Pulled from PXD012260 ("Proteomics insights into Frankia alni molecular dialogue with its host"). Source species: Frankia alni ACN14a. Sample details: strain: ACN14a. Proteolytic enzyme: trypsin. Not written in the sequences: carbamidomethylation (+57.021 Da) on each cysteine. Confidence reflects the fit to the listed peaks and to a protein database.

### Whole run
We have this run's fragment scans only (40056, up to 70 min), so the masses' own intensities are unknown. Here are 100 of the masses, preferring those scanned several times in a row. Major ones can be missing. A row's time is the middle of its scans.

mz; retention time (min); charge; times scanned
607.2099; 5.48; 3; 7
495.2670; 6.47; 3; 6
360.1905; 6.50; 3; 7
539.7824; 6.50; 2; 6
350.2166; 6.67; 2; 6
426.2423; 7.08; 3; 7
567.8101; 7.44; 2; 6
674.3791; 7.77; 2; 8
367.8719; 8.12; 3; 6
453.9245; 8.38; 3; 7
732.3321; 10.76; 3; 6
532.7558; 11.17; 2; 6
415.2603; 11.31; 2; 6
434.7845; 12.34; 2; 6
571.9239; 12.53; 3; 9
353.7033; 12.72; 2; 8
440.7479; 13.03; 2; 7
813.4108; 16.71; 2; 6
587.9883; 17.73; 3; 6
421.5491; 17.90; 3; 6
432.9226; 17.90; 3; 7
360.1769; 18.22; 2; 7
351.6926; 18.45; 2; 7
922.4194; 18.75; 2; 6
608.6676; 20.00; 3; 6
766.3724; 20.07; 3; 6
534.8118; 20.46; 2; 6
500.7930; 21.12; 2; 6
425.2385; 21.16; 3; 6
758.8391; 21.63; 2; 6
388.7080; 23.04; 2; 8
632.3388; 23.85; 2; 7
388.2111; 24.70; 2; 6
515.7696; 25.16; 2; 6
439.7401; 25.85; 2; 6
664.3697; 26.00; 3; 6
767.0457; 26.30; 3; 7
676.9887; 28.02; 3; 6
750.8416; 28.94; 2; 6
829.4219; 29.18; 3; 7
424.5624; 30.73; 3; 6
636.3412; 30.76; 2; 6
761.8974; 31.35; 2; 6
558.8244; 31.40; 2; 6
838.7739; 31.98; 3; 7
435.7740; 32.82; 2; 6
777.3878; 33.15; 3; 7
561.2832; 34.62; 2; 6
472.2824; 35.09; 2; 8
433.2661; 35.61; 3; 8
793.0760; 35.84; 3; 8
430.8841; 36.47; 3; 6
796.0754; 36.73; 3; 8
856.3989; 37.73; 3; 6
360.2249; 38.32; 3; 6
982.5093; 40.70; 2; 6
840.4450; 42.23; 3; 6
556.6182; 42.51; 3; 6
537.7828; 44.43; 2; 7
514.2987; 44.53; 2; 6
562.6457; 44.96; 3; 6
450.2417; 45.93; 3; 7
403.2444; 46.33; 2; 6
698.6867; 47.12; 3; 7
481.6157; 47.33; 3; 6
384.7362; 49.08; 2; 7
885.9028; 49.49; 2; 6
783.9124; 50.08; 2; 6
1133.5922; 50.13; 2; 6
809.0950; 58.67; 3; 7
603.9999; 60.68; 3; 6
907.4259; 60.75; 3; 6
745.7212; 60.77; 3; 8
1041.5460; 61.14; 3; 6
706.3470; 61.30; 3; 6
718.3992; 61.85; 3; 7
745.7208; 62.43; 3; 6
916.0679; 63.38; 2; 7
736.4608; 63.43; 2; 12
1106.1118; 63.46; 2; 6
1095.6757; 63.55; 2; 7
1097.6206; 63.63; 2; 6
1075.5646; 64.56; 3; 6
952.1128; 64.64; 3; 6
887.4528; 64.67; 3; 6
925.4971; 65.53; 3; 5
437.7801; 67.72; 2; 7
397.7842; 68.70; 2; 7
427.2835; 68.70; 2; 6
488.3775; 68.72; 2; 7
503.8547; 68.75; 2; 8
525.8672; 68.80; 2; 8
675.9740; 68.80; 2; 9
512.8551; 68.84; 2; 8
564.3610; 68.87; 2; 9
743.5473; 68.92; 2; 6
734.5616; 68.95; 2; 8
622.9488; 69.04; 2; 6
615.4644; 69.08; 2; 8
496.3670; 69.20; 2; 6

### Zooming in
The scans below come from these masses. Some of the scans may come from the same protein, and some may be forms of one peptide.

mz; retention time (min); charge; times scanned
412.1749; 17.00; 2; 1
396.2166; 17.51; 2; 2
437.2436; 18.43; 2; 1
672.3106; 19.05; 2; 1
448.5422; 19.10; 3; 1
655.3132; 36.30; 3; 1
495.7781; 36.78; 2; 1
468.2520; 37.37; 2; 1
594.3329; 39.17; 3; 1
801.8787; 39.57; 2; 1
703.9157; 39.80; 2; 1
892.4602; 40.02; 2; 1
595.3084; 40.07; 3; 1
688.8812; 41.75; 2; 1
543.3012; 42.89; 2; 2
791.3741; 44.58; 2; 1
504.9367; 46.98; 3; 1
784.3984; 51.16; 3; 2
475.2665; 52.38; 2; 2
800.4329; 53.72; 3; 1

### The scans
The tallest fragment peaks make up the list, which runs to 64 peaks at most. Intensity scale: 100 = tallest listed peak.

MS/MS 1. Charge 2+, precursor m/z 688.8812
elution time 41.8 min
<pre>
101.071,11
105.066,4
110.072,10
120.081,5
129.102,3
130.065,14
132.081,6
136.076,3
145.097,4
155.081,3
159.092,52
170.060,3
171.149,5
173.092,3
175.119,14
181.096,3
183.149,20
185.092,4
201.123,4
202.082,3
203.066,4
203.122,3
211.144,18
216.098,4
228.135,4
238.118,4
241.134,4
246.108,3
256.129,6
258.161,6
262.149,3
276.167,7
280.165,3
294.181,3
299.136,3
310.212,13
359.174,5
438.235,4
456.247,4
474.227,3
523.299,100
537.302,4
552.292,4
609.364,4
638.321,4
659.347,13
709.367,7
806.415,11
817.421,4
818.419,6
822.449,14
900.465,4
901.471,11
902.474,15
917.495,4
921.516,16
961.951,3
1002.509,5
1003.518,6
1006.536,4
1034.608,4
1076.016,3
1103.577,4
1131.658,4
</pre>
Peptide matches:
1) SGTPIVLADPPGPR (99%)
Peaks accounted for:
<pre>
101.071,11 <?>
105.066,4 <?>
110.072,10 <?>
120.081,5 <?>
129.102,3 <?>
130.065,14 <?>
132.081,6 <?>
136.076,3 <?>
145.097,4 <?>
155.081,3 <?>
159.092,52 <?>
170.060,3 <?>
171.149,5 <?>
173.092,3 <?>
175.119,14 <y1+>
181.096,3 <?>
183.149,20 <?>
185.092,4 <?>
201.123,4 <?>
202.082,3 <?>
203.066,4 <?>
203.122,3 <?>
211.144,18 <?>
216.098,4 <?>
228.135,4 <?>
238.118,4 <GTP-H2O internal>
241.134,4 <?>
246.108,3 <b3+>
256.129,6 <GTP internal>
258.161,6 <?>
262.149,3 <?>
276.167,7 <?>
280.165,3 <?>
294.181,3 <?>
299.136,3 <?>
310.212,13 <PIV internal>
359.174,5 <?>
438.235,4 <b5-H2O+>
456.247,4 <b5+>
474.227,3 <?>
523.299,100 <y5+>
537.302,4 <b6-H2O+>
552.292,4 <?>
609.364,4 <PIVLAD internal>
638.321,4 <y6+>
659.347,13 <?>
709.367,7 <y7+>
806.415,11 <?>
817.421,4 <?>
818.419,6 <?>
822.449,14 <y8+>
900.465,4 <?>
901.471,11 <?>
902.474,15 <?>
917.495,4 <?>
921.516,16 <y9+>
961.951,3 <?>
1002.509,5 <?>
1003.518,6 <?>
1006.536,4 <?>
1034.608,4 <y10+>
1076.016,3 <?>
1103.577,4 <?>
1131.658,4 <y11+>
</pre>

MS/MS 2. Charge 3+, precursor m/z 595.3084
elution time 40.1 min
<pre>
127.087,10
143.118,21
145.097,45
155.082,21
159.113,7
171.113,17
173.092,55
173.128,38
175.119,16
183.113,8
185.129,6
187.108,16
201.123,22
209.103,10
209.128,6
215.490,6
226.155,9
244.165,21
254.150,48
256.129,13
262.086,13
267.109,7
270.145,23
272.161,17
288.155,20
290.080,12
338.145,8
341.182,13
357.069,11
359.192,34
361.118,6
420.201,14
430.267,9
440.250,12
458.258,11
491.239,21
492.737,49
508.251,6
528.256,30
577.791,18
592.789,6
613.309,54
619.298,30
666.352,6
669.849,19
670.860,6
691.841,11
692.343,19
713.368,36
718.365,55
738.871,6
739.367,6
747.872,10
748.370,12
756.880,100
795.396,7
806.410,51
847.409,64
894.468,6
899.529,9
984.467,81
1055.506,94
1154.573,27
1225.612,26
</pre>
Peptide matches:
1) ATVSSIAVAHEVQAMGGR (99%)
Peaks accounted for:
<pre>
127.087,10 <?>
143.118,21 <AV-CO internal>
145.097,45 <a2+>
155.082,21 <b2-H2O+>
159.113,7 <VS-CO internal>
171.113,17 <AV internal>
173.092,55 <b2+>
173.128,38 <TV-CO internal>
175.119,16 <y1+>
183.113,8 <TV-H2O internal>
185.129,6 <IA internal>
187.108,16 <VS internal>
201.123,22 <TV internal>
209.103,10 <AH internal>
209.128,6 <?>
215.490,6 <?>
226.155,9 <?>
244.165,21 <a3+>
254.150,48 <b3-H2O+>
256.129,13 <?>
262.086,13 <?>
267.109,7 <HE internal>
270.145,23 <TVS-H2O internal>
272.161,17 <b3+>
288.155,20 <TVS internal>
290.080,12 <?>
338.145,8 <AHE internal>
341.182,13 <b4-H2O+>
357.069,11 <?>
359.192,34 <b4+>
361.118,6 <?>
420.201,14 <y4+>
430.267,9 <?>
440.250,12 <?>
458.258,11 <?>
491.239,21 <y5+>
492.737,49 <y9++>
508.251,6 <?>
528.256,30 <y10++>
577.791,18 <y11++>
592.789,6 <?>
613.309,54 <y12++>
619.298,30 <y6+>
666.352,6 <?>
669.849,19 <y13++>
670.860,6 <?>
691.841,11 <?>
692.343,19 <?>
713.368,36 <y14++>
718.365,55 <y7+>
738.871,6 <?>
739.367,6 <?>
747.872,10 <y15-H2O++>
748.370,12 <y15-H2O++ isotope>
756.880,100 <y15++>
795.396,7 <?>
806.410,51 <y16++>
847.409,64 <y8+>
894.468,6 <?>
899.529,9 <?>
984.467,81 <y9+>
1055.506,94 <y10+>
1154.573,27 <y11+>
1225.612,26 <y12+>
</pre>

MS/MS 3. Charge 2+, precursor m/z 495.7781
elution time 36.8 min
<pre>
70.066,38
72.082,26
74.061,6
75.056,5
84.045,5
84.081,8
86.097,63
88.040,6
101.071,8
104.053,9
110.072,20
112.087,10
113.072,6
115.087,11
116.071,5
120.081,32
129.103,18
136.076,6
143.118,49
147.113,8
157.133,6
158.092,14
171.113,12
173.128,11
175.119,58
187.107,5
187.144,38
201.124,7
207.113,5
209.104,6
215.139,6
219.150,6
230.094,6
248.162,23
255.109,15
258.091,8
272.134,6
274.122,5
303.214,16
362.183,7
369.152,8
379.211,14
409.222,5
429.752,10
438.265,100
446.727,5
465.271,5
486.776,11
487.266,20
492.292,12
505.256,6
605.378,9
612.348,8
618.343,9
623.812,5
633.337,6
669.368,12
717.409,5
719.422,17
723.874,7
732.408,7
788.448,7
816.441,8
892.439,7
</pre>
Peptide matches:
1) DRNLLGFR (99%)
Peaks accounted for:
<pre>
70.066,38 <?>
72.082,26 <?>
74.061,6 <?>
75.056,5 <?>
84.045,5 <?>
84.081,8 <?>
86.097,63 <L/I immonium>
88.040,6 <a1+>
101.071,8 <?>
104.053,9 <?>
110.072,20 <?>
112.087,10 <R-NH3 immonium>
113.072,6 <?>
115.087,11 <?>
116.071,5 <?>
120.081,32 <F immonium>
129.103,18 <?>
136.076,6 <?>
143.118,49 <LG-CO internal>
147.113,8 <?>
157.133,6 <?>
158.092,14 <y1-NH3+>
171.113,12 <LG internal>
173.128,11 <?>
175.119,58 <y1+>
187.107,5 <?>
187.144,38 <?>
201.124,7 <?>
207.113,5 <?>
209.104,6 <?>
215.139,6 <?>
219.150,6 <?>
230.094,6 <?>
248.162,23 <?>
255.109,15 <b2-NH3+>
258.091,8 <?>
272.134,6 <b2+>
274.122,5 <?>
303.214,16 <?>
362.183,7 <y3-NH3+>
369.152,8 <b3-NH3+>
379.211,14 <y3+>
409.222,5 <?>
429.752,10 <y7-NH3++>
438.265,100 <y7++>
446.727,5 <?>
465.271,5 <?>
486.776,11 <parent-H2O++>
487.266,20 <parent-NH3++>
492.292,12 <y4+>
505.256,6 <?>
605.378,9 <y5+>
612.348,8 <b5+>
618.343,9 <?>
623.812,5 <?>
633.337,6 <?>
669.368,12 <b6+>
717.409,5 <?>
719.422,17 <y6+>
723.874,7 <?>
732.408,7 <?>
788.448,7 <?>
816.441,8 <b7+>
892.439,7 <?>
</pre>

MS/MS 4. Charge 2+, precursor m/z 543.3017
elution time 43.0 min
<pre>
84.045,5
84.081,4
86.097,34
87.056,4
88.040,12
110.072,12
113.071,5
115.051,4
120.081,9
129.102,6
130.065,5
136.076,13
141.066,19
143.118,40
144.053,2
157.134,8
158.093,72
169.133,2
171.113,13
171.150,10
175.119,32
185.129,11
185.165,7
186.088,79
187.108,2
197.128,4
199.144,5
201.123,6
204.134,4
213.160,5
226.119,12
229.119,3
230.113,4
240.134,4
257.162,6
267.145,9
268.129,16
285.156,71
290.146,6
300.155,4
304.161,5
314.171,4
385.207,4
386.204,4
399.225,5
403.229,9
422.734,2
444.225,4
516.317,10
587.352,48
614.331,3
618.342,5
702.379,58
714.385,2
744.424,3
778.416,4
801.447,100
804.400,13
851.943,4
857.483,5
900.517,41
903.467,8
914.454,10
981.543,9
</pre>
Peptide matches:
1) NAVVDALVER (99%)
Peaks accounted for:
<pre>
84.045,5 <E-H2O immonium>
84.081,4 <?>
86.097,34 <L/I immonium>
87.056,4 <a1+>
88.040,12 <D immonium>
110.072,12 <?>
113.071,5 <?>
115.051,4 <?>
120.081,9 <?>
129.102,6 <?>
130.065,5 <?>
136.076,13 <?>
141.066,19 <?>
143.118,40 <AV-CO internal>
144.053,2 <?>
157.134,8 <AL-CO internal>
158.093,72 <a2+>
169.133,2 <?>
171.113,13 <AV internal>
171.150,10 <VV-CO internal>
175.119,32 <y1+>
185.129,11 <AL internal>
185.165,7 <LV-CO internal>
186.088,79 <b2+>
187.108,2 <?>
197.128,4 <?>
199.144,5 <VV internal>
201.123,6 <VE-CO internal>
204.134,4 <?>
213.160,5 <LV internal>
226.119,12 <?>
229.119,3 <VE internal>
230.113,4 <?>
240.134,4 <?>
257.162,6 <a3+>
267.145,9 <b3-H2O+>
268.129,16 <b3-NH3+>
285.156,71 <b3+>
290.146,6 <?>
300.155,4 <DAL internal>
304.161,5 <y2+>
314.171,4 <VVD internal>
385.207,4 <AVVD internal>
386.204,4 <y3-NH3+>
399.225,5 <VDAL internal>
403.229,9 <y3+>
422.734,2 <?>
444.225,4 <?>
516.317,10 <y4+>
587.352,48 <y5+>
614.331,3 <?>
618.342,5 <?>
702.379,58 <y6+>
714.385,2 <?>
744.424,3 <?>
778.416,4 <?>
801.447,100 <y7+>
804.400,13 <?>
851.943,4 <?>
857.483,5 <?>
900.517,41 <y8+>
903.467,8 <?>
914.454,10 <?>
981.543,9 <?>
</pre>

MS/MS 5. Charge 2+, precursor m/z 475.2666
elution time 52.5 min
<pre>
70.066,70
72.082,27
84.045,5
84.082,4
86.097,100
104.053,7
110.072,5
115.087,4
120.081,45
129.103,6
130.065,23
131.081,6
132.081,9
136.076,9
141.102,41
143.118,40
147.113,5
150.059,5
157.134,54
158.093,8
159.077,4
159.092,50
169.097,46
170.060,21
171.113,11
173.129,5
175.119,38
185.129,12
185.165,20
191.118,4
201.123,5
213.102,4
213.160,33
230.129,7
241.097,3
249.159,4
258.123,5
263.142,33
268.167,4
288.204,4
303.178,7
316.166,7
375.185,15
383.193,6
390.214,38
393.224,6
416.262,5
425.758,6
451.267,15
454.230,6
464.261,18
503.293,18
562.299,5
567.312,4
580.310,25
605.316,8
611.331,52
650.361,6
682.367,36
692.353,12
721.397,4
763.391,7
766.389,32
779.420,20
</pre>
Peptide matches:
1) GLPAFAAFR (99%)
Peaks accounted for:
<pre>
70.066,70 <P immonium>
72.082,27 <?>
84.045,5 <?>
84.082,4 <?>
86.097,100 <L/I immonium>
104.053,7 <?>
110.072,5 <?>
115.087,4 <?>
120.081,45 <F immonium>
129.103,6 <?>
130.065,23 <?>
131.081,6 <?>
132.081,9 <?>
136.076,9 <?>
141.102,41 <PA-CO internal>
143.118,40 <a2+>
147.113,5 <?>
150.059,5 <?>
157.134,54 <?>
158.093,8 <y1-NH3+>
159.077,4 <?>
159.092,50 <?>
169.097,46 <PA internal>
170.060,21 <?>
171.113,11 <b2+>
173.129,5 <?>
175.119,38 <y1+>
185.129,12 <?>
185.165,20 <?>
191.118,4 <?>
201.123,5 <?>
213.102,4 <?>
213.160,33 <?>
230.129,7 <?>
241.097,3 <?>
249.159,4 <?>
258.123,5 <?>
263.142,33 <?>
268.167,4 <b3+>
288.204,4 <?>
303.178,7 <?>
316.166,7 <PAF internal>
375.185,15 <?>
383.193,6 <?>
390.214,38 <y7++>
393.224,6 <y3+>
416.262,5 <?>
425.758,6 <?>
451.267,15 <?>
454.230,6 <?>
464.261,18 <y4+>
503.293,18 <?>
562.299,5 <?>
567.312,4 <?>
580.310,25 <?>
605.316,8 <?>
611.331,52 <y5+>
650.361,6 <?>
682.367,36 <y6+>
692.353,12 <?>
721.397,4 <?>
763.391,7 <?>
766.389,32 <?>
779.420,20 <y7+>
</pre>

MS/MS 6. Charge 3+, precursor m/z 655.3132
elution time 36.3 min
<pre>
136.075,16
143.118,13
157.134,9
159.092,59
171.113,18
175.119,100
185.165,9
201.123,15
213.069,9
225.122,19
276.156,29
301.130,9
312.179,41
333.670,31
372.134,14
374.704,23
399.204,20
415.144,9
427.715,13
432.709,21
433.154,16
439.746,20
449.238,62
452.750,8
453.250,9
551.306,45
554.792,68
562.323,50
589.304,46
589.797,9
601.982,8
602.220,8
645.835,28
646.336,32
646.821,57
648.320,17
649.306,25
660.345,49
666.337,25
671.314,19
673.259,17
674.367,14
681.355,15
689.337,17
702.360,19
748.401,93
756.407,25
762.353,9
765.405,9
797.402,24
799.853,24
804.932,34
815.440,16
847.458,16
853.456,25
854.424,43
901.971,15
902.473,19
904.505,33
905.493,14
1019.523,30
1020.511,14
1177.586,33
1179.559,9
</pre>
Peptide matches:
1) CPNTEALSADGVWLHHR as its M+1 isotope (99%)
Peaks accounted for:
<pre>
136.075,16 <?>
143.118,13 <?>
157.134,9 <?>
159.092,59 <W immonium>
171.113,18 <?>
175.119,100 <y1+>
185.165,9 <?>
201.123,15 <LS internal>
213.069,9 <?>
225.122,19 <y3++>
276.156,29 <?>
301.130,9 <?>
312.179,41 <y2+>
333.670,31 <?>
372.134,14 <b3+>
374.704,23 <y5++>
399.204,20 <?>
415.144,9 <?>
427.715,13 <?>
432.709,21 <?>
433.154,16 <?>
439.746,20 <?>
449.238,62 <y3+>
452.750,8 <y7++>
453.250,9 <y7++ isotope>
551.306,45 <?>
554.792,68 <?>
562.323,50 <y4+>
589.304,46 <y10++>
589.797,9 <?>
601.982,8 <?>
602.220,8 <b5+>
645.835,28 <y11++>
646.336,32 <y11++ isotope>
646.821,57 <?>
648.320,17 <?>
649.306,25 <parent-NH3+++>
660.345,49 <?>
666.337,25 <?>
671.314,19 <?>
673.259,17 <b6+>
674.367,14 <?>
681.355,15 <y12++>
689.337,17 <?>
702.360,19 <?>
748.401,93 <y5+>
756.407,25 <?>
762.353,9 <?>
765.405,9 <?>
797.402,24 <?>
799.853,24 <?>
804.932,34 <?>
815.440,16 <?>
847.458,16 <y6+>
853.456,25 <?>
854.424,43 <?>
901.971,15 <?>
902.473,19 <?>
904.505,33 <y7+>
905.493,14 <?>
1019.523,30 <y8+>
1020.511,14 <?>
1177.586,33 <y10+>
1179.559,9 <?>
</pre>

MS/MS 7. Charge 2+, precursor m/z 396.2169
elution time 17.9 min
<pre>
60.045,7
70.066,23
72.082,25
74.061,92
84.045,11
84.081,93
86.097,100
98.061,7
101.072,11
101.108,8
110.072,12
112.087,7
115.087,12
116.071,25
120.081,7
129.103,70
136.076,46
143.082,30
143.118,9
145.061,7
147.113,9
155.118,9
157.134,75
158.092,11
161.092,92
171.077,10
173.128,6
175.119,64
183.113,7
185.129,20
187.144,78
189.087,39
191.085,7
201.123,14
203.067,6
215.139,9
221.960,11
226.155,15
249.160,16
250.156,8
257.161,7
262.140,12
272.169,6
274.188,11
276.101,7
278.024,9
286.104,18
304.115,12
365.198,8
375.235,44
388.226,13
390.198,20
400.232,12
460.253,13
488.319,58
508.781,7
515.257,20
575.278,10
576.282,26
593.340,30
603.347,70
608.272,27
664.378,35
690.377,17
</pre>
Peptide matches:
1) TSDLTVR (99%)
Peaks accounted for:
<pre>
60.045,7 <S immonium>
70.066,23 <?>
72.082,25 <V immonium>
74.061,92 <a1+>
84.045,11 <?>
84.081,93 <?>
86.097,100 <L/I immonium>
98.061,7 <?>
101.072,11 <?>
101.108,8 <?>
110.072,12 <?>
112.087,7 <R-NH3 immonium>
115.087,12 <?>
116.071,25 <?>
120.081,7 <?>
129.103,70 <?>
136.076,46 <?>
143.082,30 <?>
143.118,9 <?>
145.061,7 <?>
147.113,9 <?>
155.118,9 <?>
157.134,75 <?>
158.092,11 <y1-NH3+>
161.092,92 <a2+>
171.077,10 <b2-H2O+>
173.128,6 <TV-CO internal>
175.119,64 <y1+>
183.113,7 <TV-H2O internal>
185.129,20 <?>
187.144,78 <LT-CO internal>
189.087,39 <b2+>
191.085,7 <?>
201.123,14 <TV internal>
203.067,6 <SD internal>
215.139,9 <LT internal>
221.960,11 <?>
226.155,15 <?>
249.160,16 <?>
250.156,8 <?>
257.161,7 <y2-NH3+>
262.140,12 <?>
272.169,6 <?>
274.188,11 <y2+>
276.101,7 <?>
278.024,9 <?>
286.104,18 <b3-H2O+>
304.115,12 <b3+>
365.198,8 <?>
375.235,44 <y3+>
388.226,13 <?>
390.198,20 <?>
400.232,12 <?>
460.253,13 <?>
488.319,58 <y4+>
508.781,7 <?>
515.257,20 <?>
575.278,10 <?>
576.282,26 <?>
593.340,30 <?>
603.347,70 <y5+>
608.272,27 <?>
664.378,35 <?>
690.377,17 <y6+>
</pre>

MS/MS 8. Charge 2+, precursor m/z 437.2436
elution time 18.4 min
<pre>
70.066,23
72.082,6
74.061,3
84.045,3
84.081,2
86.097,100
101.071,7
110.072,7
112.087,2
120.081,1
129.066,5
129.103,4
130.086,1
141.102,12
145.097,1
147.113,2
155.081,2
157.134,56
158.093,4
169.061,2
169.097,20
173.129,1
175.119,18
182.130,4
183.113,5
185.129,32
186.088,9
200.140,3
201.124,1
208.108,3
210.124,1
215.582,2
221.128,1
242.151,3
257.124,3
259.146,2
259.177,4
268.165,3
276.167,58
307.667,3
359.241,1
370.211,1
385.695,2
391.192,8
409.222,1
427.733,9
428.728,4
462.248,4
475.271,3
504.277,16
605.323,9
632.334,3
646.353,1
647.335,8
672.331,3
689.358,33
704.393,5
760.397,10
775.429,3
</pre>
Peptide matches:
1) LAGQIDTR (99%)
Peaks accounted for:
<pre>
70.066,23 <?>
72.082,6 <?>
74.061,3 <T immonium>
84.045,3 <Q-NH3 immonium>
84.081,2 <?>
86.097,100 <L/I immonium>
101.071,7 <Q immonium>
110.072,7 <?>
112.087,2 <R-NH3 immonium>
120.081,1 <?>
129.066,5 <AG internal>
129.103,4 <?>
130.086,1 <?>
141.102,12 <?>
145.097,1 <?>
147.113,2 <?>
155.081,2 <?>
157.134,56 <a2+>
158.093,4 <y1-NH3+>
169.061,2 <?>
169.097,20 <?>
173.129,1 <?>
175.119,18 <y1+>
182.130,4 <?>
183.113,5 <?>
185.129,32 <b2+>
186.088,9 <GQ internal>
200.140,3 <?>
201.124,1 <?>
208.108,3 <?>
210.124,1 <?>
215.582,2 <?>
221.128,1 <?>
242.151,3 <b3+>
257.124,3 <AGQ internal>
259.146,2 <?>
259.177,4 <?>
268.165,3 <?>
276.167,58 <y2+>
307.667,3 <y5-H2O++>
359.241,1 <?>
370.211,1 <b4+>
385.695,2 <?>
391.192,8 <y3+>
409.222,1 <?>
427.733,9 <?>
428.728,4 <parent-NH3++>
462.248,4 <?>
475.271,3 <?>
504.277,16 <y4+>
605.323,9 <?>
632.334,3 <y5+>
646.353,1 <?>
647.335,8 <?>
672.331,3 <y6-NH3+>
689.358,33 <y6+>
704.393,5 <?>
760.397,10 <y7+>
775.429,3 <?>
</pre>

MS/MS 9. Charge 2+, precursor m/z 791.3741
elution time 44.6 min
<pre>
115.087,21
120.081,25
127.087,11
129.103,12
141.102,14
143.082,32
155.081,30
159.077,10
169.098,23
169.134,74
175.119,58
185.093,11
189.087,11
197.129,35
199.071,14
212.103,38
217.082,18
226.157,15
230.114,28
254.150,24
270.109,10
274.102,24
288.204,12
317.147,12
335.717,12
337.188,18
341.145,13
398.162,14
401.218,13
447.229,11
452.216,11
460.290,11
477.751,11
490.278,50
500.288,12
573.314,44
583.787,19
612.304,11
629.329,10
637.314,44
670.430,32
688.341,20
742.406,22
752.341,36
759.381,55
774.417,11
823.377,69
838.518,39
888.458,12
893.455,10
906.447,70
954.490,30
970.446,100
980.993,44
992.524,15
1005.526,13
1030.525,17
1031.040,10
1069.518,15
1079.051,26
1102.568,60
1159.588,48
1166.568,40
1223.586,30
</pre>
Peptide matches:
1) AASEGPVFADM[Oxidation]PAFR (99%)
Peaks accounted for:
<pre>
115.087,21 <a2+>
120.081,25 <F immonium>
127.087,11 <GP-CO internal>
129.103,12 <?>
141.102,14 <PA-CO internal>
143.082,32 <b2+>
155.081,30 <GP internal>
159.077,10 <AS internal>
169.098,23 <PA internal>
169.134,74 <PV-CO internal>
175.119,58 <y1+>
185.093,11 <?>
189.087,11 <SE-CO internal>
197.129,35 <PV internal>
199.071,14 <SE-H2O internal>
212.103,38 <b3-H2O+>
217.082,18 <SE internal>
226.157,15 <?>
230.114,28 <b3+>
254.150,24 <GPV internal>
270.109,10 <?>
274.102,24 <SEG internal>
288.204,12 <?>
317.147,12 <?>
335.717,12 <?>
337.188,18 <?>
341.145,13 <b4-H2O+>
398.162,14 <?>
401.218,13 <GPVF internal>
447.229,11 <?>
452.216,11 <?>
460.290,11 <?>
477.751,11 <?>
490.278,50 <y4+>
500.288,12 <?>
573.314,44 <y5-CH4SO+>
583.787,19 <y10++>
612.304,11 <b7+>
629.329,10 <?>
637.314,44 <y5+>
670.430,32 <?>
688.341,20 <y6-CH4SO+>
742.406,22 <?>
752.341,36 <y6+>
759.381,55 <y7-CH4SO+>
774.417,11 <?>
823.377,69 <y7+>
838.518,39 <?>
888.458,12 <?>
893.455,10 <?>
906.447,70 <y8-CH4SO+>
954.490,30 <?>
970.446,100 <y8+>
980.993,44 <?>
992.524,15 <?>
1005.526,13 <?>
1030.525,17 <?>
1031.040,10 <?>
1069.518,15 <y9+>
1079.051,26 <?>
1102.568,60 <y10-CH4SO+>
1159.588,48 <y11-CH4SO+>
1166.568,40 <y10+>
1223.586,30 <y11+>
</pre>

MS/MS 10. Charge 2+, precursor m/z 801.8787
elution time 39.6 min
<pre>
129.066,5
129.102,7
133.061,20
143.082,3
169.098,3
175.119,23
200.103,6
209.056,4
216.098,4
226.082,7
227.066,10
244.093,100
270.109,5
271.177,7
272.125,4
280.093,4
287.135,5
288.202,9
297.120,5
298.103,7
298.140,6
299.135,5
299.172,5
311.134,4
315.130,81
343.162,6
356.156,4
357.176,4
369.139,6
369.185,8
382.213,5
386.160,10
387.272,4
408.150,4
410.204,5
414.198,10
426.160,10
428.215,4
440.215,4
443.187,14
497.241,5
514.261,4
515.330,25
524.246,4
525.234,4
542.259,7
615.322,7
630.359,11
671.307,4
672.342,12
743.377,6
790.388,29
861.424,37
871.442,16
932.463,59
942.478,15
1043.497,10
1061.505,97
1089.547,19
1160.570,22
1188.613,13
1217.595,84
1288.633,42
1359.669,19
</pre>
Peptide matches:
1) DQAAGVEAACDQVLR (99%)
Peaks accounted for:
<pre>
129.066,5 <?>
129.102,7 <?>
133.061,20 <?>
143.082,3 <AA internal>
169.098,3 <?>
175.119,23 <y1+>
200.103,6 <QA internal>
209.056,4 <?>
216.098,4 <a2+>
226.082,7 <b2-H2O+>
227.066,10 <b2-NH3+>
244.093,100 <b2+>
270.109,5 <?>
271.177,7 <y2-NH3+>
272.125,4 <EAA internal>
280.093,4 <?>
287.135,5 <a3+>
288.202,9 <y2+>
297.120,5 <b3-H2O+>
298.103,7 <b3-NH3+>
298.140,6 <?>
299.135,5 <?>
299.172,5 <AAGV internal>
311.134,4 <?>
315.130,81 <b3+>
343.162,6 <DQV internal>
356.156,4 <?>
357.176,4 <AGVE internal>
369.139,6 <b4-NH3+>
369.185,8 <?>
382.213,5 <?>
386.160,10 <?>
387.272,4 <y3+>
408.150,4 <?>
410.204,5 <?>
414.198,10 <?>
426.160,10 <b5-NH3+>
428.215,4 <?>
440.215,4 <?>
443.187,14 <b5+>
497.241,5 <?>
514.261,4 <a6+>
515.330,25 <y4+>
524.246,4 <b6-H2O+>
525.234,4 <b6-NH3+>
542.259,7 <b6+>
615.322,7 <?>
630.359,11 <y5+>
671.307,4 <?>
672.342,12 <?>
743.377,6 <?>
790.388,29 <y6+>
861.424,37 <y7+>
871.442,16 <?>
932.463,59 <y8+>
942.478,15 <?>
1043.497,10 <y9-H2O+>
1061.505,97 <y9+>
1089.547,19 <?>
1160.570,22 <y10+>
1188.613,13 <?>
1217.595,84 <y11+>
1288.633,42 <y12+>
1359.669,19 <y13+>
</pre>
Apparently also in the isolation window: GADAVVFAAGAGPGSGAAR, charge 2, m/z 801.41; its peaks: b2+ 129.07, b5+ 414.20, y7+ 615.32, y8+ 672.34, y9+ 743.38, y11+ 871.44, y12+ 942.48, y13+ 1089.55, y14+ 1188.61

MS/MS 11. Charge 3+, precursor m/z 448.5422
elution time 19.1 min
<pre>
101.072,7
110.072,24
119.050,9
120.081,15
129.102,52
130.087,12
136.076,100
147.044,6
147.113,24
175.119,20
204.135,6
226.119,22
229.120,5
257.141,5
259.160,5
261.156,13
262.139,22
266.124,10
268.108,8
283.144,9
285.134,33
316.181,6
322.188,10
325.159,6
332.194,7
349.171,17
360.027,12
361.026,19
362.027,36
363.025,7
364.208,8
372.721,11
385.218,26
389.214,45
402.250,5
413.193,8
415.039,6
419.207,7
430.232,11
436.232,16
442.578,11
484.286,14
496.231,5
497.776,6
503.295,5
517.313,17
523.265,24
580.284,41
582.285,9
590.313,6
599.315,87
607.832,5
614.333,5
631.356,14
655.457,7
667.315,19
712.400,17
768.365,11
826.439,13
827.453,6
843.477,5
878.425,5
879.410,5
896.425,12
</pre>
Peptide matches:
1) YFHQTSGSNFR (99%)
Peaks accounted for:
<pre>
101.072,7 <Q immonium>
110.072,24 <H immonium>
119.050,9 <?>
120.081,15 <F immonium>
129.102,52 <?>
130.087,12 <?>
136.076,100 <Y immonium>
147.044,6 <?>
147.113,24 <?>
175.119,20 <y1+>
204.135,6 <?>
226.119,22 <?>
229.120,5 <?>
257.141,5 <?>
259.160,5 <?>
261.156,13 <?>
262.139,22 <y4++>
266.124,10 <?>
268.108,8 <?>
283.144,9 <a2+>
285.134,33 <?>
316.181,6 <?>
322.188,10 <y2+>
325.159,6 <y6-H2O++>
332.194,7 <?>
349.171,17 <?>
360.027,12 <?>
361.026,19 <?>
362.027,36 <?>
363.025,7 <?>
364.208,8 <?>
372.721,11 <?>
385.218,26 <?>
389.214,45 <?>
402.250,5 <?>
413.193,8 <FHQ internal>
415.039,6 <?>
419.207,7 <y3-NH3+>
430.232,11 <?>
436.232,16 <y3+>
442.578,11 <?>
484.286,14 <?>
496.231,5 <?>
497.776,6 <?>
503.295,5 <?>
517.313,17 <?>
523.265,24 <y4+>
580.284,41 <y5+>
582.285,9 <?>
590.313,6 <?>
599.315,87 <?>
607.832,5 <?>
614.333,5 <?>
631.356,14 <?>
655.457,7 <?>
667.315,19 <y6+>
712.400,17 <?>
768.365,11 <y7+>
826.439,13 <?>
827.453,6 <?>
843.477,5 <?>
878.425,5 <y8-H2O+>
879.410,5 <y8-NH3+>
896.425,12 <y8+>
</pre>
Apparently also in the isolation window: RIDVDLNKGAGGK, charge 3, m/z 448.25; its peaks: y1+ 147.11, y2+ 204.14, y3+ 261.16, y4+ 332.19, b3+ 385.22, y5+ 389.21, b4+ 484.29, y6+ 517.31, b5+ 599.32, y7+ 631.36, b6+ 712.40, b7+ 826.44

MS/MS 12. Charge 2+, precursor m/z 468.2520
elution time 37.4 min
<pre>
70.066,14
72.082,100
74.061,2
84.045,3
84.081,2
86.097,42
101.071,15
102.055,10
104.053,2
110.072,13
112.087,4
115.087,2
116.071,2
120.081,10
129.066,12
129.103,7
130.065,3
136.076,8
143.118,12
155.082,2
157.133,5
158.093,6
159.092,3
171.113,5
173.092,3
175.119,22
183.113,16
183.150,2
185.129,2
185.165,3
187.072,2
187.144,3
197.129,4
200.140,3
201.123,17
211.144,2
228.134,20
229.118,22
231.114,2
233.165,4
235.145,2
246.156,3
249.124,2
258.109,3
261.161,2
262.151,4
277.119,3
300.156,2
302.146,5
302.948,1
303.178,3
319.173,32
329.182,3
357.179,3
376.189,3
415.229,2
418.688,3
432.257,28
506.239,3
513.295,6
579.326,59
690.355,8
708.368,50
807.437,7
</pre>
Peptide matches:
1) GAVEFLGSR (99%)
Peaks accounted for:
<pre>
70.066,14 <?>
72.082,100 <V immonium>
74.061,2 <?>
84.045,3 <E-H2O immonium>
84.081,2 <?>
86.097,42 <L/I immonium>
101.071,15 <a2+>
102.055,10 <E immonium>
104.053,2 <?>
110.072,13 <?>
112.087,4 <R-NH3 immonium>
115.087,2 <?>
116.071,2 <?>
120.081,10 <F immonium>
129.066,12 <b2+>
129.103,7 <?>
130.065,3 <?>
136.076,8 <?>
143.118,12 <AV-CO internal>
155.082,2 <?>
157.133,5 <?>
158.093,6 <y1-NH3+>
159.092,3 <?>
171.113,5 <AV internal>
173.092,3 <?>
175.119,22 <y1+>
183.113,16 <?>
183.150,2 <?>
185.129,2 <?>
185.165,3 <?>
187.072,2 <?>
187.144,3 <?>
197.129,4 <?>
200.140,3 <a3+>
201.123,17 <VE-CO internal>
211.144,2 <?>
228.134,20 <b3+>
229.118,22 <VE internal>
231.114,2 <?>
233.165,4 <FL-CO internal>
235.145,2 <?>
246.156,3 <?>
249.124,2 <EF-CO internal>
258.109,3 <?>
261.161,2 <FL internal>
262.151,4 <y2+>
277.119,3 <EF internal>
300.156,2 <AVE internal>
302.146,5 <y3-NH3+>
302.948,1 <?>
303.178,3 <?>
319.173,32 <y3+>
329.182,3 <a4+>
357.179,3 <b4+>
376.189,3 <VEF internal>
415.229,2 <y4-NH3+>
418.688,3 <?>
432.257,28 <y4+>
506.239,3 <?>
513.295,6 <?>
579.326,59 <y5+>
690.355,8 <y6-H2O+>
708.368,50 <y6+>
807.437,7 <y7+>
</pre>

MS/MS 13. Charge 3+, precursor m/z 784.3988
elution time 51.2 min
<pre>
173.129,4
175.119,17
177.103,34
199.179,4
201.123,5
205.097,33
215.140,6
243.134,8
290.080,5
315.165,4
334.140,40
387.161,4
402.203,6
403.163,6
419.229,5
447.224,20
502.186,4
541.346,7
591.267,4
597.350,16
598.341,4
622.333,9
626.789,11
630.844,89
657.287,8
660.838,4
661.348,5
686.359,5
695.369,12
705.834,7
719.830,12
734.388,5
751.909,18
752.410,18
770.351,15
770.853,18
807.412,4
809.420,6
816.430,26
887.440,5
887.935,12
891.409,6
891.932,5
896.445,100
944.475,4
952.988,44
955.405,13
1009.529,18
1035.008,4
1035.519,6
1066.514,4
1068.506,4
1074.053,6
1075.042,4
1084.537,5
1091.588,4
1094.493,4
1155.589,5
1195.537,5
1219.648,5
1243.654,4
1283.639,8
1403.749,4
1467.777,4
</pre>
Peptide matches:
1) GFELICEIEPPTRPDLTHAR (99%)
Peaks accounted for:
<pre>
173.129,4 <?>
175.119,17 <y1+>
177.103,34 <a2+>
199.179,4 <?>
201.123,5 <?>
205.097,33 <b2+>
215.140,6 <LT internal>
243.134,8 <EL internal>
290.080,5 <CE internal>
315.165,4 <?>
334.140,40 <b3+>
387.161,4 <?>
402.203,6 <?>
403.163,6 <ICE internal>
419.229,5 <a4+>
447.224,20 <b4+>
502.186,4 <?>
541.346,7 <?>
591.267,4 <?>
597.350,16 <y5+>
598.341,4 <?>
622.333,9 <y11-NH3++>
626.789,11 <?>
630.844,89 <y11++>
657.287,8 <?>
660.838,4 <?>
661.348,5 <?>
686.359,5 <y12-H2O++>
695.369,12 <y12++>
705.834,7 <?>
719.830,12 <?>
734.388,5 <?>
751.909,18 <y13++>
752.410,18 <y13++ isotope>
770.351,15 <?>
770.853,18 <?>
807.412,4 <?>
809.420,6 <y7+>
816.430,26 <y14++>
887.440,5 <y15-H2O++>
887.935,12 <y15-NH3++>
891.409,6 <?>
891.932,5 <?>
896.445,100 <y15++>
944.475,4 <y16-NH3++>
952.988,44 <y16++>
955.405,13 <?>
1009.529,18 <y17++>
1035.008,4 <?>
1035.519,6 <?>
1066.514,4 <?>
1068.506,4 <?>
1074.053,6 <y18++>
1075.042,4 <?>
1084.537,5 <?>
1091.588,4 <?>
1094.493,4 <?>
1155.589,5 <?>
1195.537,5 <?>
1219.648,5 <?>
1243.654,4 <y11-NH3+>
1283.639,8 <?>
1403.749,4 <?>
1467.777,4 <?>
</pre>

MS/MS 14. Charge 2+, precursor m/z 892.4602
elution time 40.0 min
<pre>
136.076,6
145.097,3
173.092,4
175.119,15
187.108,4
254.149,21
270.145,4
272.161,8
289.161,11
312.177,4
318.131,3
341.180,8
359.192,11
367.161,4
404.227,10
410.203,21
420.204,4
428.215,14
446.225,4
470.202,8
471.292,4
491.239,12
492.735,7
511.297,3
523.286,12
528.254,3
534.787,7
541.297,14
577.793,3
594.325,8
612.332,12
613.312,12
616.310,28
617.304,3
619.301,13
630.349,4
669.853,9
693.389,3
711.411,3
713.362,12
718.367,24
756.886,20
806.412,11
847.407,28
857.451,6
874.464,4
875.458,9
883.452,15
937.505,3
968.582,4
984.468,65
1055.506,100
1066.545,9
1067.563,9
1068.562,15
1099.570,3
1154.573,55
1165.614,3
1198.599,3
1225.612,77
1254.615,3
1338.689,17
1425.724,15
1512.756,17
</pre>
Same neutral mass as scan 2, in a different charge state and at about the same time. Shared peaks include that scan's y11+, y11++, y12+, y12++, y13++, y14++, y15++ and y16++.
Peptide matches:
1) ATVSSIAVAHEVQAMGGR (99%)
Peaks accounted for:
<pre>
136.076,6 <?>
145.097,3 <a2+>
173.092,4 <b2+>
175.119,15 <y1+>
187.108,4 <VS internal>
254.149,21 <b3-H2O+>
270.145,4 <?>
272.161,8 <b3+>
289.161,11 <y3+>
312.177,4 <?>
318.131,3 <?>
341.180,8 <b4-H2O+>
359.192,11 <b4+>
367.161,4 <?>
404.227,10 <?>
410.203,21 <?>
420.204,4 <y4+>
428.215,14 <b5-H2O+>
446.225,4 <b5+>
470.202,8 <?>
471.292,4 <?>
491.239,12 <y5+>
492.735,7 <y9++>
511.297,3 <?>
523.286,12 <?>
528.254,3 <y10++>
534.787,7 <?>
541.297,14 <b6-H2O+>
577.793,3 <y11++>
594.325,8 <?>
612.332,12 <b7-H2O+>
613.312,12 <y12++>
616.310,28 <?>
617.304,3 <?>
619.301,13 <y6+>
630.349,4 <b7+>
669.853,9 <y13++>
693.389,3 <?>
711.411,3 <b8-H2O+>
713.362,12 <y14++>
718.367,24 <y7+>
756.886,20 <y15++>
806.412,11 <y16++>
847.407,28 <y8+>
857.451,6 <?>
874.464,4 <?>
875.458,9 <?>
883.452,15 <parent-H2O++>
937.505,3 <b10+>
968.582,4 <?>
984.468,65 <y9+>
1055.506,100 <y10+>
1066.545,9 <b11+>
1067.563,9 <?>
1068.562,15 <?>
1099.570,3 <?>
1154.573,55 <y11+>
1165.614,3 <b12+>
1198.599,3 <?>
1225.612,77 <y12+>
1254.615,3 <?>
1338.689,17 <y13+>
1425.724,15 <y14+>
1512.756,17 <y15+>
</pre>

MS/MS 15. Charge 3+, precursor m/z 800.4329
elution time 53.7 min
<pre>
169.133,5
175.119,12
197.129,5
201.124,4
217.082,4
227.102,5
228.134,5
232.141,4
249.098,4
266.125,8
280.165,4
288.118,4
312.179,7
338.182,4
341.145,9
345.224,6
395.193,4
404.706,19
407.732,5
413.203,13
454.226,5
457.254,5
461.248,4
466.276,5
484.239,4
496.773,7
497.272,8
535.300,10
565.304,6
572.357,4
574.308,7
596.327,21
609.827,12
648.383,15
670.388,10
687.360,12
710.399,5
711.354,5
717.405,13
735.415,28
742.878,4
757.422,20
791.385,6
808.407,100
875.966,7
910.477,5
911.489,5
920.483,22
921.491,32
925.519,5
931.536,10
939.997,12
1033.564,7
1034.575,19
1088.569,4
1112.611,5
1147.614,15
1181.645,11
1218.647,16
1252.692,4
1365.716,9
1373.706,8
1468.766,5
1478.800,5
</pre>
Peptide matches:
1) HQIGVLSPVTDAFLIPDNHIGR (99%)
Peaks accounted for:
<pre>
169.133,5 <PV-CO internal>
175.119,12 <y1+>
197.129,5 <PV internal>
201.124,4 <LS internal>
217.082,4 <TD internal>
227.102,5 <?>
228.134,5 <?>
232.141,4 <y2+>
249.098,4 <b2-NH3+>
266.125,8 <b2+>
280.165,4 <?>
288.118,4 <TDA internal>
312.179,7 <?>
338.182,4 <?>
341.145,9 <?>
345.224,6 <y3+>
395.193,4 <?>
404.706,19 <y7++>
407.732,5 <b8-H2O++>
413.203,13 <PVTD internal>
454.226,5 <?>
457.254,5 <?>
461.248,4 <y8++>
466.276,5 <b9++>
484.239,4 <PVTDA internal>
496.773,7 <?>
497.272,8 <?>
535.300,10 <b5+>
565.304,6 <b11-H2O++>
572.357,4 <?>
574.308,7 <b11++>
596.327,21 <y5+>
609.827,12 <b12++>
648.383,15 <b6+>
670.388,10 <?>
687.360,12 <?>
710.399,5 <?>
711.354,5 <y6+>
717.405,13 <b7-H2O+>
735.415,28 <b7+>
742.878,4 <?>
757.422,20 <?>
791.385,6 <y7-NH3+>
808.407,100 <y7+>
875.966,7 <?>
910.477,5 <?>
911.489,5 <?>
920.483,22 <?>
921.491,32 <y8+>
925.519,5 <?>
931.536,10 <b9+>
939.997,12 <?>
1033.564,7 <?>
1034.575,19 <y9+>
1088.569,4 <?>
1112.611,5 <?>
1147.614,15 <b11+>
1181.645,11 <y10+>
1218.647,16 <b12+>
1252.692,4 <?>
1365.716,9 <b13+>
1373.706,8 <?>
1468.766,5 <y13+>
1478.800,5 <b14+>
</pre>
Apparently also in the isolation window: INPENLYSPLDAVR, charge 2, m/z 800.92; its peaks: b2+ 228.13, y6+ 670.39, y7+ 757.42, y8+ 920.48, y9+ 1033.56, y12+ 1373.71

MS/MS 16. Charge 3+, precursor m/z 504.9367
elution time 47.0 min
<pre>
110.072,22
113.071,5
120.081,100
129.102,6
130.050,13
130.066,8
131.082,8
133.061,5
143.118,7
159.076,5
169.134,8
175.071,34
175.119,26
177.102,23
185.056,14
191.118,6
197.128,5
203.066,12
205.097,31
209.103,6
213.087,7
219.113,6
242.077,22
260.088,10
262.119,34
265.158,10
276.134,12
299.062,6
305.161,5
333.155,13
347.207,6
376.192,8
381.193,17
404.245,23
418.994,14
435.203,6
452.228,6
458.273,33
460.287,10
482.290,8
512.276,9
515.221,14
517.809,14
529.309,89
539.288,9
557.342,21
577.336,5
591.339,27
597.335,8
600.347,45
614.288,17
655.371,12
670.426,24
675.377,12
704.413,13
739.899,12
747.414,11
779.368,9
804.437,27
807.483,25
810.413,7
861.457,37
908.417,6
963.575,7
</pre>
Peptide matches:
1) DSGAFAGVHLVPVSR as its M+1 isotope (99%)
Peaks accounted for:
<pre>
110.072,22 <H immonium>
113.071,5 <?>
120.081,100 <F immonium>
129.102,6 <?>
130.050,13 <?>
130.066,8 <?>
131.082,8 <?>
133.061,5 <?>
143.118,7 <?>
159.076,5 <?>
169.134,8 <VP-CO internal>
175.071,34 <a2+>
175.119,26 <y1+>
177.102,23 <?>
185.056,14 <b2-H2O+>
191.118,6 <AF-CO internal>
197.128,5 <VP internal>
203.066,12 <b2+>
205.097,31 <?>
209.103,6 <?>
213.087,7 <?>
219.113,6 <AF internal>
242.077,22 <b3-H2O+>
260.088,10 <b3+>
262.119,34 <?>
265.158,10 <?>
276.134,12 <GAF internal>
299.062,6 <?>
305.161,5 <?>
333.155,13 <?>
347.207,6 <?>
376.192,8 <?>
381.193,17 <?>
404.245,23 <y7++>
418.994,14 <?>
435.203,6 <?>
452.228,6 <?>
458.273,33 <y4+>
460.287,10 <?>
482.290,8 <y9++>
512.276,9 <?>
515.221,14 <?>
517.809,14 <y10++>
529.309,89 <?>
539.288,9 <?>
557.342,21 <y5+>
577.336,5 <?>
591.339,27 <y11++>
597.335,8 <?>
600.347,45 <?>
614.288,17 <?>
655.371,12 <y13++>
670.426,24 <y6+>
675.377,12 <?>
704.413,13 <?>
739.899,12 <?>
747.414,11 <?>
779.368,9 <?>
804.437,27 <?>
807.483,25 <y7+>
810.413,7 <?>
861.457,37 <?>
908.417,6 <?>
963.575,7 <y9+>
</pre>

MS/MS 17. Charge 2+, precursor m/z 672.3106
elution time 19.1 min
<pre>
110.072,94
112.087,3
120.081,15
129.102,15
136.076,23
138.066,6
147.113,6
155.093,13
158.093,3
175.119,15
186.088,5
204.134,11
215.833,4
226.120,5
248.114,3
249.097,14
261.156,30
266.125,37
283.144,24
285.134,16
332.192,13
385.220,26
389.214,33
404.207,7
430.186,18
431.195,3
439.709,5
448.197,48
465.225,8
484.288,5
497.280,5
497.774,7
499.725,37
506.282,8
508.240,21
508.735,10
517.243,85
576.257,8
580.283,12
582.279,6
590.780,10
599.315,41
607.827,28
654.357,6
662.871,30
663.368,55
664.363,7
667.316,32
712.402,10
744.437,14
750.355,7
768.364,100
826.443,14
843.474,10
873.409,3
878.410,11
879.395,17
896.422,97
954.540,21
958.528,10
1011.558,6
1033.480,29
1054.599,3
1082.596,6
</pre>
Same neutral mass as scan 11, in a different charge state and at about the same time. Recurring here: that scan's y1+, y5+, y6+, y7+ and y8+.
Peptide matches:
1) YFHQTSGSNFR (99%)
Peaks accounted for:
<pre>
110.072,94 <H immonium>
112.087,3 <R-NH3 immonium>
120.081,15 <F immonium>
129.102,15 <?>
136.076,23 <Y immonium>
138.066,6 <?>
147.113,6 <?>
155.093,13 <?>
158.093,3 <y1-NH3+>
175.119,15 <y1+>
186.088,5 <?>
204.134,11 <?>
215.833,4 <?>
226.120,5 <?>
248.114,3 <?>
249.097,14 <?>
261.156,30 <?>
266.125,37 <HQ internal>
283.144,24 <a2+>
285.134,16 <FH internal>
332.192,13 <?>
385.220,26 <?>
389.214,33 <?>
404.207,7 <?>
430.186,18 <b3-H2O+>
431.195,3 <?>
439.709,5 <y8-H2O++>
448.197,48 <b3+>
465.225,8 <?>
484.288,5 <?>
497.280,5 <?>
497.774,7 <?>
499.725,37 <?>
506.282,8 <?>
508.240,21 <y9-H2O++>
508.735,10 <y9-NH3++>
517.243,85 <y9++>
576.257,8 <b4+>
580.283,12 <y5+>
582.279,6 <?>
590.780,10 <y10++>
599.315,41 <?>
607.827,28 <?>
654.357,6 <?>
662.871,30 <?>
663.368,55 <?>
664.363,7 <?>
667.316,32 <y6+>
712.402,10 <?>
744.437,14 <?>
750.355,7 <y7-H2O+>
768.364,100 <y7+>
826.443,14 <?>
843.474,10 <?>
873.409,3 <?>
878.410,11 <y8-H2O+>
879.395,17 <y8-NH3+>
896.422,97 <y8+>
954.540,21 <?>
958.528,10 <?>
1011.558,6 <?>
1033.480,29 <y9+>
1054.599,3 <?>
1082.596,6 <?>
</pre>
Apparently also in the isolation window: RIDVDLNKGAGGK, charge 2, m/z 671.88; its peaks: y1+ 147.11, y2+ 204.13, y3+ 261.16, y4+ 332.19, b3+ 385.22, y5+ 389.21, b4+ 484.29, b5+ 599.32, b6+ 712.40, y8+ 744.44, b7+ 826.44, b8+ 954.54, y10+ 958.53, b9+ 1011.56, b10+ 1082.60

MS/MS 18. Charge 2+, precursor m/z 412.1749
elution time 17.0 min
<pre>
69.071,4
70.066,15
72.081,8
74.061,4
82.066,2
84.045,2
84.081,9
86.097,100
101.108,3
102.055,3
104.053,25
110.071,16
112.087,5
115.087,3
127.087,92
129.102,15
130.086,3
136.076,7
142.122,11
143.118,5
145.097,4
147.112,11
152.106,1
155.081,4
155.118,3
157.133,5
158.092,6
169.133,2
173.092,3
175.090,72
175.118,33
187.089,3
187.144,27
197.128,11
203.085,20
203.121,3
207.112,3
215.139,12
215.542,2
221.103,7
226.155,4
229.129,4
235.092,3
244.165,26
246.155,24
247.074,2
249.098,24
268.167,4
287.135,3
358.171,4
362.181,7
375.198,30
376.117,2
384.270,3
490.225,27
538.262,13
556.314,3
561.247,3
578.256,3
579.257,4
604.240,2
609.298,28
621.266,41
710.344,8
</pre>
Peptide matches:
1) AMMDEAR (99%)
Peaks accounted for:
<pre>
69.071,4 <?>
70.066,15 <?>
72.081,8 <?>
74.061,4 <?>
82.066,2 <?>
84.045,2 <E-H2O immonium>
84.081,9 <?>
86.097,100 <?>
101.108,3 <?>
102.055,3 <E immonium>
104.053,25 <M immonium>
110.071,16 <?>
112.087,5 <R-NH3 immonium>
115.087,3 <?>
127.087,92 <?>
129.102,15 <?>
130.086,3 <?>
136.076,7 <?>
142.122,11 <?>
143.118,5 <?>
145.097,4 <?>
147.112,11 <?>
152.106,1 <?>
155.081,4 <?>
155.118,3 <?>
157.133,5 <?>
158.092,6 <y1-NH3+>
169.133,2 <?>
173.092,3 <?>
175.090,72 <a2+>
175.118,33 <y1+>
187.089,3 <?>
187.144,27 <?>
197.128,11 <?>
203.085,20 <b2+>
203.121,3 <?>
207.112,3 <?>
215.139,12 <?>
215.542,2 <?>
221.103,7 <?>
226.155,4 <?>
229.129,4 <y2-NH3+>
235.092,3 <?>
244.165,26 <?>
246.155,24 <y2+>
247.074,2 <?>
249.098,24 <?>
268.167,4 <?>
287.135,3 <?>
358.171,4 <y3-NH3+>
362.181,7 <?>
375.198,30 <y3+>
376.117,2 <MDE internal>
384.270,3 <?>
490.225,27 <y4+>
538.262,13 <?>
556.314,3 <?>
561.247,3 <?>
578.256,3 <?>
579.257,4 <?>
604.240,2 <y5-NH3+>
609.298,28 <?>
621.266,41 <y5+>
710.344,8 <?>
</pre>

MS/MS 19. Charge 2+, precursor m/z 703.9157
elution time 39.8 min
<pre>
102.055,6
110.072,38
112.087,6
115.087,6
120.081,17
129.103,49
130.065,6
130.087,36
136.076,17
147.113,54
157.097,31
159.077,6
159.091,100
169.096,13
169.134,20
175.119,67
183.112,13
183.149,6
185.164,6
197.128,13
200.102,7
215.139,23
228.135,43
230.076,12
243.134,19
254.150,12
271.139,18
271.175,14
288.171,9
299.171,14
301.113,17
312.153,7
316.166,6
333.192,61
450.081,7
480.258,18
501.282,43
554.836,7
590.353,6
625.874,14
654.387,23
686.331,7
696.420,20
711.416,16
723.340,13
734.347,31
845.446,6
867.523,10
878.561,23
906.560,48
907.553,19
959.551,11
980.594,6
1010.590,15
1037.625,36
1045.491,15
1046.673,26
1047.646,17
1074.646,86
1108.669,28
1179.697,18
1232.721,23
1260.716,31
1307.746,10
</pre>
Peptide matches:
1) VGAAAGLRPLPAWK (99%)
Peaks accounted for:
<pre>
102.055,6 <?>
110.072,38 <?>
112.087,6 <R-NH3 immonium>
115.087,6 <?>
120.081,17 <?>
129.103,49 <a2+>
130.065,6 <?>
130.087,36 <y1-NH3+>
136.076,17 <?>
147.113,54 <y1+>
157.097,31 <b2+>
159.077,6 <?>
159.091,100 <W immonium>
169.096,13 <PA internal>
169.134,20 <?>
175.119,67 <?>
183.112,13 <?>
183.149,6 <?>
185.164,6 <?>
197.128,13 <?>
200.102,7 <GAA internal>
215.139,23 <?>
228.135,43 <b3+>
230.076,12 <?>
243.134,19 <?>
254.150,12 <?>
271.139,18 <GAAA internal>
271.175,14 <a4+>
288.171,9 <?>
299.171,14 <b4+>
301.113,17 <?>
312.153,7 <?>
316.166,6 <y2-NH3+>
333.192,61 <y2+>
450.081,7 <?>
480.258,18 <?>
501.282,43 <y4+>
554.836,7 <y10++>
590.353,6 <y11++>
625.874,14 <y12++>
654.387,23 <y13++>
686.331,7 <?>
696.420,20 <b8+>
711.416,16 <y6+>
723.340,13 <?>
734.347,31 <?>
845.446,6 <?>
867.523,10 <y7+>
878.561,23 <a10+>
906.560,48 <b10+>
907.553,19 <?>
959.551,11 <?>
980.594,6 <y8+>
1010.590,15 <?>
1037.625,36 <y9+>
1045.491,15 <?>
1046.673,26 <?>
1047.646,17 <?>
1074.646,86 <b12+>
1108.669,28 <y10+>
1179.697,18 <y11+>
1232.721,23 <a13+>
1260.716,31 <b13+>
1307.746,10 <y13+>
</pre>

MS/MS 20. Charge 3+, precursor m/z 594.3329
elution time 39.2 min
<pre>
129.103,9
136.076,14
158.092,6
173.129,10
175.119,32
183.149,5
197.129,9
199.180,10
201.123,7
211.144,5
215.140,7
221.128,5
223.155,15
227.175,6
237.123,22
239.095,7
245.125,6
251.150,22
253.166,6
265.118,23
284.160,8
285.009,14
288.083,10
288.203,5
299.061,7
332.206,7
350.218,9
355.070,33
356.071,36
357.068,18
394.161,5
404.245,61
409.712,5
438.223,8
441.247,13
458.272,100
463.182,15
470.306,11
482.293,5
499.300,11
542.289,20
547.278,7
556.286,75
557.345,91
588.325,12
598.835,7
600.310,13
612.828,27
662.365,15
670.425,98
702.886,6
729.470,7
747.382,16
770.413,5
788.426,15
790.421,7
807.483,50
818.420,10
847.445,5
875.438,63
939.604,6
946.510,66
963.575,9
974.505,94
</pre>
Peptide matches:
1) LRDSGAFAGVHLVPVSR (99%)
Peaks accounted for:
<pre>
129.103,9 <?>
136.076,14 <?>
158.092,6 <y1-NH3+>
173.129,10 <?>
175.119,32 <y1+>
183.149,5 <?>
197.129,9 <VP internal>
199.180,10 <?>
201.123,7 <?>
211.144,5 <?>
215.140,7 <?>
221.128,5 <y4-NH3++>
223.155,15 <HL-CO internal>
227.175,6 <?>
237.123,22 <?>
239.095,7 <?>
245.125,6 <y2-NH3+>
251.150,22 <HL internal>
253.166,6 <b2-NH3+>
265.118,23 <?>
284.160,8 <PVS internal>
285.009,14 <?>
288.083,10 <?>
288.203,5 <?>
299.061,7 <?>
332.206,7 <?>
350.218,9 <VHL internal>
355.070,33 <?>
356.071,36 <?>
357.068,18 <?>
394.161,5 <?>
404.245,61 <y7++>
409.712,5 <b8++>
438.223,8 <b9++>
441.247,13 <y4-NH3+>
458.272,100 <y4+>
463.182,15 <?>
470.306,11 <?>
482.293,5 <y9++>
499.300,11 <?>
542.289,20 <?>
547.278,7 <b11-H2O++>
556.286,75 <b11++>
557.345,91 <y5+>
588.325,12 <parent-H2O+++>
598.835,7 <?>
600.310,13 <b6+>
612.828,27 <b12++>
662.365,15 <b13++>
670.425,98 <y6+>
702.886,6 <?>
729.470,7 <?>
747.382,16 <b7+>
770.413,5 <?>
788.426,15 <?>
790.421,7 <a8+>
807.483,50 <y7+>
818.420,10 <b8+>
847.445,5 <a9+>
875.438,63 <b9+>
939.604,6 <?>
946.510,66 <a10+>
963.575,9 <y9+>
974.505,94 <b10+>
</pre>

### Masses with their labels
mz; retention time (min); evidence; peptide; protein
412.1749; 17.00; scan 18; AMMDEAR; Methylenetetrahydrofolate reductase (Q0RJI3)
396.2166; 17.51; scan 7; TSDLTVR; Methylenetetrahydrofolate reductase (Q0RJI3)
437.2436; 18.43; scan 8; LAGQIDTR; gdnA
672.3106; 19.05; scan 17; YFHQTSGSNFR; gdnA
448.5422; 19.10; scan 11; YFHQTSGSNFR; gdnA
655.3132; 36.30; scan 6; CPNTEALSADGVWLHHR as its M+1 isotope; gdnA
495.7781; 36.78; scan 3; DRNLLGFR; Methylenetetrahydrofolate reductase (Q0RJI3)
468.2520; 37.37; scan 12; GAVEFLGSR; gltK
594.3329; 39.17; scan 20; LRDSGAFAGVHLVPVSR; Methylenetetrahydrofolate reductase (Q0RJI3)
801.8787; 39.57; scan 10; DQAAGVEAACDQVLR; Methylenetetrahydrofolate reductase (Q0RJI3)
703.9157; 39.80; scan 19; VGAAAGLRPLPAWK; Methylenetetrahydrofolate reductase (Q0RJI3)
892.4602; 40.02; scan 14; ATVSSIAVAHEVQAMGGR; Methylenetetrahydrofolate reductase (Q0RJI3)
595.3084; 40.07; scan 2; ATVSSIAVAHEVQAMGGR; Methylenetetrahydrofolate reductase (Q0RJI3)
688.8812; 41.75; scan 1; SGTPIVLADPPGPR; gltK
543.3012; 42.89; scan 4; NAVVDALVER; gdnA
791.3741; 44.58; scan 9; AASEGPVFADM[Oxidation]PAFR; Methylenetetrahydrofolate reductase (Q0RJI3)
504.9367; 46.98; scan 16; DSGAFAGVHLVPVSR as its M+1 isotope; Methylenetetrahydrofolate reductase (Q0RJI3)
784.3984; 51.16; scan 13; GFELICEIEPPTRPDLTHAR; Methylenetetrahydrofolate reductase (Q0RJI3)
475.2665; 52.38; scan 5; GLPAFAAFR; gdnA
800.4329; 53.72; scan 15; HQIGVLSPVTDAFLIPDNHIGR; Methylenetetrahydrofolate reductase (Q0RJI3)

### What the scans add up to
- Scans 1 and 12: 2 peptides of Glutamate permease (gltK, Q0RDW8). These scans cover residues 2-15 and 228-236 of its 305 residues.
- Scans 2, 3, 7, 9, 10, 13, 14, 15, 16, 18, 19 and 20: 11 peptides of Methylenetetrahydrofolate reductase (FRAAL3686, Q0RJI3). These scans cover residues 30-89, 98-105, 133-175 and 241-272 of its 284 residues.
- Scans 4, 5, 6, 8, 11 and 17: 5 peptides of 3-amino-5-hydroxybenzoic acid synthase (gdnA, Q0RS85). These scans cover residues 229-239, 255-262, 309-327 and 352-368 of its 391 residues.